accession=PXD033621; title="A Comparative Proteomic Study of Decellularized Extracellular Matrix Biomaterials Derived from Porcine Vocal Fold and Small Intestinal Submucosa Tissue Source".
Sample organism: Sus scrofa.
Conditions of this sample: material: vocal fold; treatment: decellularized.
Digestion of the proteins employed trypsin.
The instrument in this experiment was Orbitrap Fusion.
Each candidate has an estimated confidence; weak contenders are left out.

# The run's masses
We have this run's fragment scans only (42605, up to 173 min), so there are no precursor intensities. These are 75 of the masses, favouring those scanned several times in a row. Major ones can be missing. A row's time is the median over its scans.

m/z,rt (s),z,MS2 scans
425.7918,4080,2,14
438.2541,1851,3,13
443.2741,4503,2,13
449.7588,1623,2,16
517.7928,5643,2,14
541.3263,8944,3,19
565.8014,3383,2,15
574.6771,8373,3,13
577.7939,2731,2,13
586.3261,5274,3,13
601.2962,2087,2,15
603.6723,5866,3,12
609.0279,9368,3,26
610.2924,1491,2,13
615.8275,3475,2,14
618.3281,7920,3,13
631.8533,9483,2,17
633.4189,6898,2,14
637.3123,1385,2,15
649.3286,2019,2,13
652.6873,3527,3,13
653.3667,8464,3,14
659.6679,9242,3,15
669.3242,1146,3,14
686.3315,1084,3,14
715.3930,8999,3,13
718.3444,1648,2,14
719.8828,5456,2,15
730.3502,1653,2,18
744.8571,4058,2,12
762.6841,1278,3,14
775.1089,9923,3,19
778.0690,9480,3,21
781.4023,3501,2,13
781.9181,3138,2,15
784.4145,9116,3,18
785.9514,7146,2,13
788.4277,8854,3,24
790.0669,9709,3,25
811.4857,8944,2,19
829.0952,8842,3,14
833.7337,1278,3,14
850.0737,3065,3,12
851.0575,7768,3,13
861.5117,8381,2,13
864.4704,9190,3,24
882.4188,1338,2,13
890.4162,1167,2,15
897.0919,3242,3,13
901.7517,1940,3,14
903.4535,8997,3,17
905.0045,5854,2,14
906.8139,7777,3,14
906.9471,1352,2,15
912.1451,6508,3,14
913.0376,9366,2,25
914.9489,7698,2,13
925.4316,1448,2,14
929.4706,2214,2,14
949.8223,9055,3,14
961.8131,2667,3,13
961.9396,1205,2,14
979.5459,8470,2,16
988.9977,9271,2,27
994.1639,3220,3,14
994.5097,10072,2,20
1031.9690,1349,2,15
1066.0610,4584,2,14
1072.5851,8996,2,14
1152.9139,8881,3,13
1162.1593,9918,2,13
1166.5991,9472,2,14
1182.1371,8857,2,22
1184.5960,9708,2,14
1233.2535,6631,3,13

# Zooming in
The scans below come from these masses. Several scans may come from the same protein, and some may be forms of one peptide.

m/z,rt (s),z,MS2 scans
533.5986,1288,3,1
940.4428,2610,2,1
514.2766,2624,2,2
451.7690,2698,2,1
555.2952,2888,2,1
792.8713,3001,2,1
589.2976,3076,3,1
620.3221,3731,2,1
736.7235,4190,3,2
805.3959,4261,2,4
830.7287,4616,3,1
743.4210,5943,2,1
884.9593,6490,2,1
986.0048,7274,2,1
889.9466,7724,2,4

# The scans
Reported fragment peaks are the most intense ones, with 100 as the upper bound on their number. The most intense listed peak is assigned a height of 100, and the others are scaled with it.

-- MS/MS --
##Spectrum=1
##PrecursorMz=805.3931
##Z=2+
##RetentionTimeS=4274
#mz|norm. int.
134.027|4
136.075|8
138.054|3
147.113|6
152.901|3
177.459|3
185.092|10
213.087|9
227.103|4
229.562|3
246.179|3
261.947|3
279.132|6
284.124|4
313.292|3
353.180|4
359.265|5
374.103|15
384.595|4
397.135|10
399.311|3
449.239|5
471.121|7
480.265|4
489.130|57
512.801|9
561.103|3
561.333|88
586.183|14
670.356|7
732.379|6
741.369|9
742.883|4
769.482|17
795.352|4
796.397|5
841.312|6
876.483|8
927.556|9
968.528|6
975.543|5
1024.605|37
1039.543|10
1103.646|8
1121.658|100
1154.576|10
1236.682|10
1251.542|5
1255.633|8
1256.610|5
Ions assigned: y1 (147.113), y2 (246.179), y3 (359.265), y7 (769.482), y9 (927.556), y10 (1024.605), y10++ (512.801), y11 (1121.658), y11++ (561.333), y12 (1236.682), b2 (213.087), b3 (374.103), b4 (489.130), b5 (586.183), b8 (841.312), y11-H2O (1103.646), b4-H2O (471.121), a2 (185.092), prec-H2O++ (796.397), int. PE (227.103), int. PPGT (353.180)
Hits: {"DPC[Carboxymethyl]DPPGTPEAIIVK": "99%"}

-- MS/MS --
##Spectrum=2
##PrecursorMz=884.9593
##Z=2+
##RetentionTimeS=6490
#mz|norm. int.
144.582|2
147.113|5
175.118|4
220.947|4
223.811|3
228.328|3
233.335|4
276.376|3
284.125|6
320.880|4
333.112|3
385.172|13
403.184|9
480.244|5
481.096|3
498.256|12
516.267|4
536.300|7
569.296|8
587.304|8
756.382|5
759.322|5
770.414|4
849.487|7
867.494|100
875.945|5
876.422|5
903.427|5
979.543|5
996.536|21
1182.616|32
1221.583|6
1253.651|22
Ions assigned: y1 (147.113), y9 (867.494), y10 (996.536), y11 (1182.616), y12 (1253.651), b4 (403.184), b5 (516.267), b6 (587.304), y9-H2O (849.487), b3-H2O (284.125), b4-H2O (385.172), b5-H2O (498.256), b6-H2O (569.296)
Hits: {"DSVTLAWEPPLIDGGAK": "90%"}

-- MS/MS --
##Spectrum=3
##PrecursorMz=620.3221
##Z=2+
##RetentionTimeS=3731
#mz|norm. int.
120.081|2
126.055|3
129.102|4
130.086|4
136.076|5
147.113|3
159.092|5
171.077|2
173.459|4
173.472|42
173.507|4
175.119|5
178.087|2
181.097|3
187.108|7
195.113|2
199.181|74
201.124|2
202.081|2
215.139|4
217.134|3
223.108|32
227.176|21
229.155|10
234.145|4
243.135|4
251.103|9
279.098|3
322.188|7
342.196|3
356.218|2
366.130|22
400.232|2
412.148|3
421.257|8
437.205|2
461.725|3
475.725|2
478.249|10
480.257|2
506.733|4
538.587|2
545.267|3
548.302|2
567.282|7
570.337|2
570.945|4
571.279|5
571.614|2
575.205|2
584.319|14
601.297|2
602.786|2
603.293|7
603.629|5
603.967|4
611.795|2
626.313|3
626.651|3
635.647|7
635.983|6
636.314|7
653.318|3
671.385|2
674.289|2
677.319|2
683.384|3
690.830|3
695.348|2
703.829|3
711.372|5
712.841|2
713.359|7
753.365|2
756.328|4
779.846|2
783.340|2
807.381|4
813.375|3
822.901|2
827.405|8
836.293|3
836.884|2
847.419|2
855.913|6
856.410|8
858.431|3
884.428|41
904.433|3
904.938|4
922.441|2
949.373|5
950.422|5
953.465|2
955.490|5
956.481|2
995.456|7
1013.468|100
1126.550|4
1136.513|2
Ions assigned: y1 (175.119), y2 (322.188), y3 (421.257), y4 (584.319), y5 (713.359), y6 (827.405), y7 (884.428), y8 (1013.468), y9 (1126.550), b2 (227.176), b3 (356.218), y5-H2O (695.348), y8-H2O (995.456), a2 (199.181), int. IE-CO (215.139), int. IE (243.135), immonium F (120.081), immonium Y (136.076)
Hits: {"LIEGNEYVFR": "99%"}

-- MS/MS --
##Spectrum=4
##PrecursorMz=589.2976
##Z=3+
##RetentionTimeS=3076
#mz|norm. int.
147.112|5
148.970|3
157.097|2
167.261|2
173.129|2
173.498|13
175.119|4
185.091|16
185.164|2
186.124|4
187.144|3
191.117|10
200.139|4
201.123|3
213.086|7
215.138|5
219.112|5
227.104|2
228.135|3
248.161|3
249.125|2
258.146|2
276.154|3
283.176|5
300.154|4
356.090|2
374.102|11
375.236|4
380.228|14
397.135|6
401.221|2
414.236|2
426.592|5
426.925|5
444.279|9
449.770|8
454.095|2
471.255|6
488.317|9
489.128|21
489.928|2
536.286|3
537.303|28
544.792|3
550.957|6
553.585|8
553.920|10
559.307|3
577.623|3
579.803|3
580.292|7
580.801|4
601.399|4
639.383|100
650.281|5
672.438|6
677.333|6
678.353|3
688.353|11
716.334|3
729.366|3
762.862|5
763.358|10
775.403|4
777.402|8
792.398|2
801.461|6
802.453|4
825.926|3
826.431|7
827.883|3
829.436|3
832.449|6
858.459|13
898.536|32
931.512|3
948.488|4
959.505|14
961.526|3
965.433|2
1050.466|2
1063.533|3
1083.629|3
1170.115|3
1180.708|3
Ions assigned: y1 (175.119), y3 (375.236), y4 (488.317), y5 (601.399), y6 (672.438), y8 (898.536), y8++ (449.770), y11 (1180.708), y12++ (639.383), y14++ (777.402), y15++ (825.926), y15+++ (550.957), b2 (213.086), b3 (374.102), b4 (489.128), b3-H2O (356.090), a2 (185.091), int. VT-CO (173.129), int. GK (186.124), int. VT (201.123), int. PE (227.104), int. PGK (283.176), int. PPGK (380.228)
Hits: {"DPC[Carboxymethyl]DPPGKPEAIIVTR": "99%"}

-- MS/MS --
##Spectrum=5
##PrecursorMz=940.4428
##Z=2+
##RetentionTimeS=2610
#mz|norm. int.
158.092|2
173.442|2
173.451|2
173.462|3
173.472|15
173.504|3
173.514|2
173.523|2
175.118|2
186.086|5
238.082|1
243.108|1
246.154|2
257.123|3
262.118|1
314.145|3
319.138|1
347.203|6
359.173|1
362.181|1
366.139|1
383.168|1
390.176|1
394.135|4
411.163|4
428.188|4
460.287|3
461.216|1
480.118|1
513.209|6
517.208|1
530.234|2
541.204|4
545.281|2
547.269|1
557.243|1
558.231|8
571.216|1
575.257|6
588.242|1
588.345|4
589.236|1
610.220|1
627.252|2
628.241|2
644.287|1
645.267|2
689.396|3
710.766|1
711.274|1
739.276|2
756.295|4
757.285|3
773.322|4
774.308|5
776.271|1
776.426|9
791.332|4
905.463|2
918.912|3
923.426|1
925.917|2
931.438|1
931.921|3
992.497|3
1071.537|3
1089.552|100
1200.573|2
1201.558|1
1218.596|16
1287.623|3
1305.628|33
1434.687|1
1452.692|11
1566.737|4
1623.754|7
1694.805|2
Ions assigned: y1 (175.118), y2 (246.154), y3 (347.203), y4 (460.287), y6 (588.345), y7 (689.396), y8 (776.426), y9 (905.463), y10 (992.497), y11 (1089.552), y11++ (545.281), y12 (1218.596), y13 (1305.628), y14 (1452.692), y15 (1566.737), y16 (1623.754), y17 (1694.805), b2 (186.086), b3 (257.123), b4 (314.145), b5 (428.188), b6 (575.257), b8 (791.332), y11-H2O (1071.537), y12-H2O (1200.573), y12-NH3 (1201.558), y13-H2O (1287.623), y14-H2O (1434.687), b5-NH3 (411.163), b6-H2O (557.243), b6-NH3 (558.231), b7-NH3 (645.267), b8-H2O (773.322), b8-NH3 (774.308), a2 (158.092), prec-H2O++ (931.438), prec-NH3++ (931.921), int. AGN (243.108), int. NF (262.118), int. GNF (319.138), int. AGNF (390.176)
Hits: {"NAAGNFSEPSESTGAITAR": "99%"}

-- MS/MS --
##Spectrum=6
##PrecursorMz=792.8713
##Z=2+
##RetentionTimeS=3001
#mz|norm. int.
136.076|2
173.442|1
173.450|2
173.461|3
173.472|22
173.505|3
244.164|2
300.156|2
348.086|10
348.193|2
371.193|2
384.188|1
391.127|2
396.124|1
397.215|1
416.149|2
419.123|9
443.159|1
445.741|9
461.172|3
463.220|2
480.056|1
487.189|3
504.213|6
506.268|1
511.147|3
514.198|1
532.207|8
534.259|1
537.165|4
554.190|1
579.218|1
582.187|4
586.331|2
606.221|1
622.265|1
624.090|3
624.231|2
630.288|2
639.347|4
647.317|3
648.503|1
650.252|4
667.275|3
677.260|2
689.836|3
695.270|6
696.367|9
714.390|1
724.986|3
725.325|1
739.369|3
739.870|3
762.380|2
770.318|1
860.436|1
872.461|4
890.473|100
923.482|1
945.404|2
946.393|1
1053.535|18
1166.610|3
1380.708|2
Ions assigned: y2 (244.164), y6 (639.347), y7 (696.367), y8++ (397.215), y9 (890.473), y9++ (445.741), y10 (1053.535), y11 (1166.610), b3 (348.086), b4 (419.123), b5 (532.207), b6 (695.270), b9 (946.393), y9-H2O (872.461), b5-H2O (514.198), b6-H2O (677.260), a4 (391.127), a5 (504.213), a6 (667.275), int. DAL (300.156), int. ALY (348.193), int. C[Carboxymethyl]DAL (461.172), int. DALY (463.220), immonium Y (136.076)
Hits: {"AC[Carboxymethyl]DALYPPGPPSNPK": "99%"}

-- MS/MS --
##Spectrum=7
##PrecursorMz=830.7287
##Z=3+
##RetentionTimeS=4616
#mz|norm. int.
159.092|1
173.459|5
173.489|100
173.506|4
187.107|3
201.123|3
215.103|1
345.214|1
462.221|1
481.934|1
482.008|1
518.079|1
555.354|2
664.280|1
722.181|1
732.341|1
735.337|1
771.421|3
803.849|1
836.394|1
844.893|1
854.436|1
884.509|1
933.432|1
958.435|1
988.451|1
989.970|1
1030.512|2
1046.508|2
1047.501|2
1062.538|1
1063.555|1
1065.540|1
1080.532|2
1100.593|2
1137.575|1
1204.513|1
Ions assigned: y3 (345.214), y5 (555.354), y7 (771.421), y8 (884.509), y10 (1100.593), y15++ (844.893), b9 (988.451), b11 (1204.513), b14++ (803.849), y15-NH3++ (836.394), immonium W (159.092)
Hits: {"VKC[Carboxymethyl]ENLGGESEWSEISEPITPK": "90%"}

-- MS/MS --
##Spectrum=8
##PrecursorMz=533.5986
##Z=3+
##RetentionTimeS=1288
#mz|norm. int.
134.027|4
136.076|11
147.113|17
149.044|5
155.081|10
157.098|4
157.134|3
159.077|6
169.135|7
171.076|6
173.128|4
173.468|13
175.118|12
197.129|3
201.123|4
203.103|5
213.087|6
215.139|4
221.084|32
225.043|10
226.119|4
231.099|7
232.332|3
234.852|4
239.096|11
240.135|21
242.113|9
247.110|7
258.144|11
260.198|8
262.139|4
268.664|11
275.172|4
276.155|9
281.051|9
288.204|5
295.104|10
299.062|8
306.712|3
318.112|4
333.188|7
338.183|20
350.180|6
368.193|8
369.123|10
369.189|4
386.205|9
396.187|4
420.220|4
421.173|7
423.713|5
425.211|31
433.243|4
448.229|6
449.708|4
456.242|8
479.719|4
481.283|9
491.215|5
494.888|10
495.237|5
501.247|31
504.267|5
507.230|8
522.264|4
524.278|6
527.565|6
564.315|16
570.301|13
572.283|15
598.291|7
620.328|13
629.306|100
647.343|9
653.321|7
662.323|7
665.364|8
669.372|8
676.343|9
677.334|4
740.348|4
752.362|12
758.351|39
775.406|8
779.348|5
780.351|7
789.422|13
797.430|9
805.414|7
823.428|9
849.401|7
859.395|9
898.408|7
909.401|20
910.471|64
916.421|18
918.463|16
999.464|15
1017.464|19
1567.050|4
Ions assigned: y1 (175.118), y2 (338.183), y3 (501.247), y4 (572.283), y5 (629.306), y6 (758.351), y7 (859.395), y8 (916.421), y9 (1017.464), b2 (258.144), b3 (386.205), y8-H2O (898.408), y8-H2O++ (449.708), y9-H2O (999.464), y11-H2O++ (598.291), y12-H2O++ (662.323), b2-H2O (240.135), b3-H2O (368.193), b5-H2O (564.315), b6-H2O (665.364), b6-H2O++ (333.188), b8-H2O (823.428), int. EGAY (421.173), immonium Y (136.076)
Hits: {"EKQPVTGTEGAYYR": "99%"}

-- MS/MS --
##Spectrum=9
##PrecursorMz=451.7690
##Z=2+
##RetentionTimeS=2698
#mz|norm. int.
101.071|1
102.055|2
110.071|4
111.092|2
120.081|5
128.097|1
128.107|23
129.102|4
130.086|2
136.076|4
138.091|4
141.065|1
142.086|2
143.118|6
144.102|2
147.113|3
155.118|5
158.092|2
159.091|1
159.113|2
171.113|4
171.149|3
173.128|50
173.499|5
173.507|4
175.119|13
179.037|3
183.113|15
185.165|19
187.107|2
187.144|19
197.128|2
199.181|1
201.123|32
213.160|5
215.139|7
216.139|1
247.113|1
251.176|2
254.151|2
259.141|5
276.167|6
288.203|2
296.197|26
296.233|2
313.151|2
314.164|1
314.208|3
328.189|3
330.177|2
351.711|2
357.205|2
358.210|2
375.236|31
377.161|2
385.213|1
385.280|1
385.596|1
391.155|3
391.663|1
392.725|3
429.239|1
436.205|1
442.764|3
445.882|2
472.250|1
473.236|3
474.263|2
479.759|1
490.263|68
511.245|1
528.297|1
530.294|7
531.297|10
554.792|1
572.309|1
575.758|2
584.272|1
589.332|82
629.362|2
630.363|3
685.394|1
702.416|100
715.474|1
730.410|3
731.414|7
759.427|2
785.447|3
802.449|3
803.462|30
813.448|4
Ions assigned: y1 (175.119), y2 (276.167), y3 (375.236), y4 (490.263), y5 (589.332), y6 (702.416), y6++ (351.711), y7 (803.462), b2 (201.123), b3 (314.208), y1-NH3 (158.092), y2-NH3 (259.141), y3-NH3 (358.210), y4-H2O (472.250), y4-NH3 (473.236), y5-NH3 (572.309), y6-NH3 (685.394), y7-H2O (785.447), b2-H2O (183.113), b3-H2O (296.197), a2 (173.128), prec-H2O++ (442.764), int. LV-CO (185.165), int. TL-CO (187.144), int. TL-H2O (197.128), int. LV (213.160), int. TL (215.139), int. LVD (328.189)
Hits: {"VTLVDVTR": "99%"}

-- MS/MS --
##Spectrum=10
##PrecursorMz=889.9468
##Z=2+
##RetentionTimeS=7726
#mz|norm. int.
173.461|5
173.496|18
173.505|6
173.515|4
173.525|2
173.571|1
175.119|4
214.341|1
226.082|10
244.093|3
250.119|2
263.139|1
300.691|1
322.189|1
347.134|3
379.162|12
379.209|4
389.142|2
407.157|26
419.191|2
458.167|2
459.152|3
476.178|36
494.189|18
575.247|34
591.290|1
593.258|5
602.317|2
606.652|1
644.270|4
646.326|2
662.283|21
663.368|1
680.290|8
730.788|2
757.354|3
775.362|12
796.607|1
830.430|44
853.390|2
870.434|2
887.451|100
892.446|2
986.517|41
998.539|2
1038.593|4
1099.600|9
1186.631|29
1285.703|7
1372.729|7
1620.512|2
Ions assigned: y1 (175.119), y2 (322.189), y3 (379.209), y7 (830.430), y8 (887.451), y9 (986.517), y10 (1099.600), y11 (1186.631), y12 (1285.703), y13 (1372.729), b2 (244.093), b3 (407.157), b4 (494.189), b5 (593.258), b6 (680.290), b8 (892.446), y8-NH3 (870.434), b2-H2O (226.082), b3-H2O (389.142), b4-H2O (476.178), b5-H2O (575.247), b6-H2O (662.283), b7-H2O (775.362), a3 (379.162)
Hits: {"[Acetyl]-SNYSVSLVGPAPWGFR": "99%"}

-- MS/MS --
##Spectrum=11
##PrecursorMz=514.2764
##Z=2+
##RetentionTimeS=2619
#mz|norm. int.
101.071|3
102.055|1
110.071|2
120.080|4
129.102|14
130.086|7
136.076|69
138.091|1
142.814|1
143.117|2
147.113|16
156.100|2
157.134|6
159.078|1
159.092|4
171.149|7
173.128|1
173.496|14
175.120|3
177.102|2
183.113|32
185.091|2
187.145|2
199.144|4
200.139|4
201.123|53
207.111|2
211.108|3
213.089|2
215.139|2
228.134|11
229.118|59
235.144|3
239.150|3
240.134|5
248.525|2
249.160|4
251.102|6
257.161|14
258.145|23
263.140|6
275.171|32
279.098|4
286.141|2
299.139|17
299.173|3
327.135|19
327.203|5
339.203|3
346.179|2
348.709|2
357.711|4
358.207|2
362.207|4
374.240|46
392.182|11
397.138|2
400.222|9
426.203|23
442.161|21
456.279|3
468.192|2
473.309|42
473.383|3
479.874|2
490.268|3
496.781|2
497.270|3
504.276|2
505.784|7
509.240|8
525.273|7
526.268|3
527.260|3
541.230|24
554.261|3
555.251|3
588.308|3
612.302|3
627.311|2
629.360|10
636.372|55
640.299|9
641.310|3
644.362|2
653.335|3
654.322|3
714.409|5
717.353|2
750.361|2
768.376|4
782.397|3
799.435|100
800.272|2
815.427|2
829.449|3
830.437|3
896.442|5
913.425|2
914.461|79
Ions assigned: y1 (147.113), y2 (275.171), y3 (374.240), y4 (473.309), y5 (636.372), y6 (799.435), y6++ (400.222), y7 (914.461), b2 (229.118), b3 (392.182), b4 (555.251), y1-H2O (129.102), y1-NH3 (130.086), y2-H2O (257.161), y2-NH3 (258.145), y4-NH3 (456.279), b2-H2O (211.108), a2 (201.123), int. VV-CO (171.149), int. VV (199.144), int. VQ-CO (200.139), int. VQ (228.134), int. YV-CO (235.144), int. DY-CO (251.102), int. YV (263.140), int. DY (279.098), int. YY-CO (299.139), int. YY (327.135), int. VVQ (327.203), int. YVV (362.207), int. YYV (426.203), int. DYY (442.161), int. YVVQ (490.268), int. YYVV (525.273), int. DYYV (541.230), immonium Q (101.071), immonium Y (136.076)
Hits: {"IDYYVVQK": "99%"}

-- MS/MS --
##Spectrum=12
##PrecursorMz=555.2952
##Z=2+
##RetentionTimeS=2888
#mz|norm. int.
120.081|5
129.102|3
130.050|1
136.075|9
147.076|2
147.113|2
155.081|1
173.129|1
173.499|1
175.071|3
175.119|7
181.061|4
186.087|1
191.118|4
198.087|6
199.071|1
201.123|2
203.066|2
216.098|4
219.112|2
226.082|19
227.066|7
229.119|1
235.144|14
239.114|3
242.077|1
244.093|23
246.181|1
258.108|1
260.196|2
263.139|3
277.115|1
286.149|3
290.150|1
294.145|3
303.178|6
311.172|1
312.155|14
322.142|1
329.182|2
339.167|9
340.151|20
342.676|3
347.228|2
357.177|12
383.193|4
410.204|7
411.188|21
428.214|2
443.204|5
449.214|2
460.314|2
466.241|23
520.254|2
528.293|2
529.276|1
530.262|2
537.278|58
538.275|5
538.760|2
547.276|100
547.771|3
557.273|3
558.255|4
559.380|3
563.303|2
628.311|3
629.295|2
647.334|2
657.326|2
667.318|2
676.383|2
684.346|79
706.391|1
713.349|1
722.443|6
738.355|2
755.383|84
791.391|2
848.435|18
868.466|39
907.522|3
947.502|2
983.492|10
Ions assigned: y1 (147.113), y2 (246.181), y3 (347.228), y4 (460.314), y5 (559.380), y6 (722.443), y8 (907.522), b2 (203.066), y1-H2O (129.102), b3-H2O (242.077), a2 (175.071), immonium Y (136.075)
Hits: {"DSGQYVLTVK": "90%"}
Probably mixed in: QDIAFAYQR, charge 2, m/z 556.28; its peaks: y1 (175.119), b2 (244.093), y2 (303.178), b3 (357.177), b4 (428.214), y3 (466.241), y4 (537.278), y5 (684.346), y6 (755.383), y7 (868.466), y8 (983.492)

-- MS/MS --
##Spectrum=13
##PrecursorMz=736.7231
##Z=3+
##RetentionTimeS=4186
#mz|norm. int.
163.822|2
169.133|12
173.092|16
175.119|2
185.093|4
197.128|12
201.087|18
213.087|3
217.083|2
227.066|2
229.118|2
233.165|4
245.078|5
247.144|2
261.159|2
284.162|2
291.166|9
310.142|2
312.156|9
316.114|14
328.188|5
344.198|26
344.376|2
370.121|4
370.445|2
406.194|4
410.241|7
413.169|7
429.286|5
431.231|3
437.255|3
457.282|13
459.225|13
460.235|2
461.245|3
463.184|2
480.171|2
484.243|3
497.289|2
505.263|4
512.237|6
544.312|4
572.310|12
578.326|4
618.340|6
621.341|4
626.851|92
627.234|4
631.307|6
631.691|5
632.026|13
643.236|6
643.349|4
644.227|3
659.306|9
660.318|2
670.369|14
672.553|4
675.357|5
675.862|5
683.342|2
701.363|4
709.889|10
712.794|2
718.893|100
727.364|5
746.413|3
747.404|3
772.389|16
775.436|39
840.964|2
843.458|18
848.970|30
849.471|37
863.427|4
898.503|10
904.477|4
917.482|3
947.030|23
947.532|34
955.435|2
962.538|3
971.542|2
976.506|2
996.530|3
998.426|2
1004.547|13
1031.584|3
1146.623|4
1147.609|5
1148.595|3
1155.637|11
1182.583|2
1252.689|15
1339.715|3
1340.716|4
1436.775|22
Ions assigned: y3 (291.166), y4 (406.194), y5 (505.263), y6 (618.340), y7 (746.413), y8 (843.458), y9 (971.542), y11 (1155.637), y11++ (578.326), y12 (1252.689), y12++ (626.851), y13 (1339.715), y13++ (670.369), y14 (1436.775), y14++ (718.893), y15++ (775.436), y16++ (848.970), y17++ (898.503), y18++ (947.030), y18+++ (631.691), y19++ (1004.547), b2 (201.087), b3 (316.114), b4 (413.169), b5 (512.237), b6 (659.306), b7 (772.389), y14-H2O++ (709.889), a2 (173.092), a5 (484.243), a6 (631.307), int. PV-CO (169.133), int. PS (185.093), int. PV (197.128), int. DP (213.087), int. ED-CO (217.083), int. ED-H2O (227.066), int. FL-CO (233.165), int. ED (245.078), int. VF (247.144), int. FL (261.159), int. DPV (312.156), int. IVD (328.188), int. PVF (344.198), int. PPSK (410.241), int. PVFL (457.282), int. DPVF (459.225), y16++ M+1 (849.471), y18++ M+1 (947.532), y13 M+1 (1340.716)
Hits: {"AEDPVFLPSPPSKPQIVDSGK": "99%"}

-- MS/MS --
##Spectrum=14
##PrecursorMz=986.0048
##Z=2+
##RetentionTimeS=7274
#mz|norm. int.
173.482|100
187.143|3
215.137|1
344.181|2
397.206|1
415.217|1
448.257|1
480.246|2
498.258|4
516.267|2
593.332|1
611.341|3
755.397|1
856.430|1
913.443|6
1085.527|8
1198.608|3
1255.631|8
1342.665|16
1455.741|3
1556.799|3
Ions assigned: y6 (856.430), y7 (913.443), y9 (1085.527), y10 (1198.608), y11 (1255.631), y12 (1342.665), y13 (1455.741), y14 (1556.799), b2 (215.137), b3 (344.181), b4 (415.217), b5 (516.267), b4-H2O (397.206), b5-H2O (498.258), b6-H2O (611.341), b8-H2O (755.397), a2 (187.143)
Hits: {"TLEATISGLTAGEEYIFR": "99%"}

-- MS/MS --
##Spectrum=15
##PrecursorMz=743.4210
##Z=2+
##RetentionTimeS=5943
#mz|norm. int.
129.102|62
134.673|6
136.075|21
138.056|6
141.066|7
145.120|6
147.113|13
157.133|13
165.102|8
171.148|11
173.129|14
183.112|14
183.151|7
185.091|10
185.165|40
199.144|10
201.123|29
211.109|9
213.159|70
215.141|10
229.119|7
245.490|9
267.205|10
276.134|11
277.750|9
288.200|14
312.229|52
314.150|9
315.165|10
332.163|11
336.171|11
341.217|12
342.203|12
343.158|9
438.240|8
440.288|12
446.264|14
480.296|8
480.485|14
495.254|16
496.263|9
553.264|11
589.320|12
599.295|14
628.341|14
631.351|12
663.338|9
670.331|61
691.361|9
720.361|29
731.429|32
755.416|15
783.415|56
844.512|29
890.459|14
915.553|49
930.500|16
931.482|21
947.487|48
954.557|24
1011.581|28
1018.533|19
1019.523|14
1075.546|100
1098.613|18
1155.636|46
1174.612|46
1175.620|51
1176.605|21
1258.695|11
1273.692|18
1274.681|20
Ions assigned: y1 (147.113), y5 (663.338), y6 (720.361), y8 (890.459), y9 (947.487), y10 (1018.533), y11 (1075.546), y12 (1174.612), y13 (1273.692), b2 (213.159), b3 (312.229), y1-H2O (129.102), y13-H2O++ (628.341), a2 (185.165), y12 M+1 (1175.620)
Hits: {"VLVVGAGGIGC[Carboxymethyl]ELLK": "99%"}
Probably mixed in: EVENVAITALEGLK, charge 2, m/z 743.41; its peaks: b2 (229.119), y4 (446.264), y7 (731.429), y8 (844.512), y9 (915.553)

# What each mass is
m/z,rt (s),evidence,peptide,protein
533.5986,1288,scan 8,EKQPVTGTEGAYYR,LMCD1
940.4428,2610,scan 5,NAAGNFSEPSESTGAITAR,Titin (A0A480SN35)
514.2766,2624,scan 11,IDYYVVQK,Titin (A0A480SN35)
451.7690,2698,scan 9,VTLVDVTR,Titin (A0A480SN35)
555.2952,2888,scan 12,DSGQYVLTVK,Titin (A0A480SN35)
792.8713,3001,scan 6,AC[Carboxymethyl]DALYPPGPPSNPK,Titin (A0A480SN35)
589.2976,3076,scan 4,DPC[Carboxymethyl]DPPGKPEAIIVTR,Titin (A0A480SN35)
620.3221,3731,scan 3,LIEGNEYVFR,Titin (A0A480SN35)
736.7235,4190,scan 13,AEDPVFLPSPPSKPQIVDSGK,Titin (A0A480SN35)
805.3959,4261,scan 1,DPC[Carboxymethyl]DPPGTPEAIIVK,Titin (A0A480SN35)
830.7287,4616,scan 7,VKC[Carboxymethyl]ENLGGESEWSEISEPITPK,Titin (A0A480SN35)
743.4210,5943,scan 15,VLVVGAGGIGC[Carboxymethyl]ELLK,SUMO-activating enzyme subunit 2 (A0A8D2BIX1)
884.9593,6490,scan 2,DSVTLAWEPPLIDGGAK,Titin (A0A480SN35)
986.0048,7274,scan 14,TLEATISGLTAGEEYIFR,Titin (A0A480SN35)
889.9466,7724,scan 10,[Acetyl]-SNYSVSLVGPAPWGFR,PDLIM5

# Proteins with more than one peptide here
- Scans 1, 2, 3, 4, 5, 6, 7, 9, 11, 12, 13 and 14: 12 peptides of Titin (A0A480SN35). These scans cover residues 16362-16369, 17212-17227, 18294-18308, 19456-19474, 19771-19785, 19988-20004, 20077-20084, 20125-20142, 20631-20640, 20852-20872, 24671-24680 and 25674-25695 of its 28113 residues.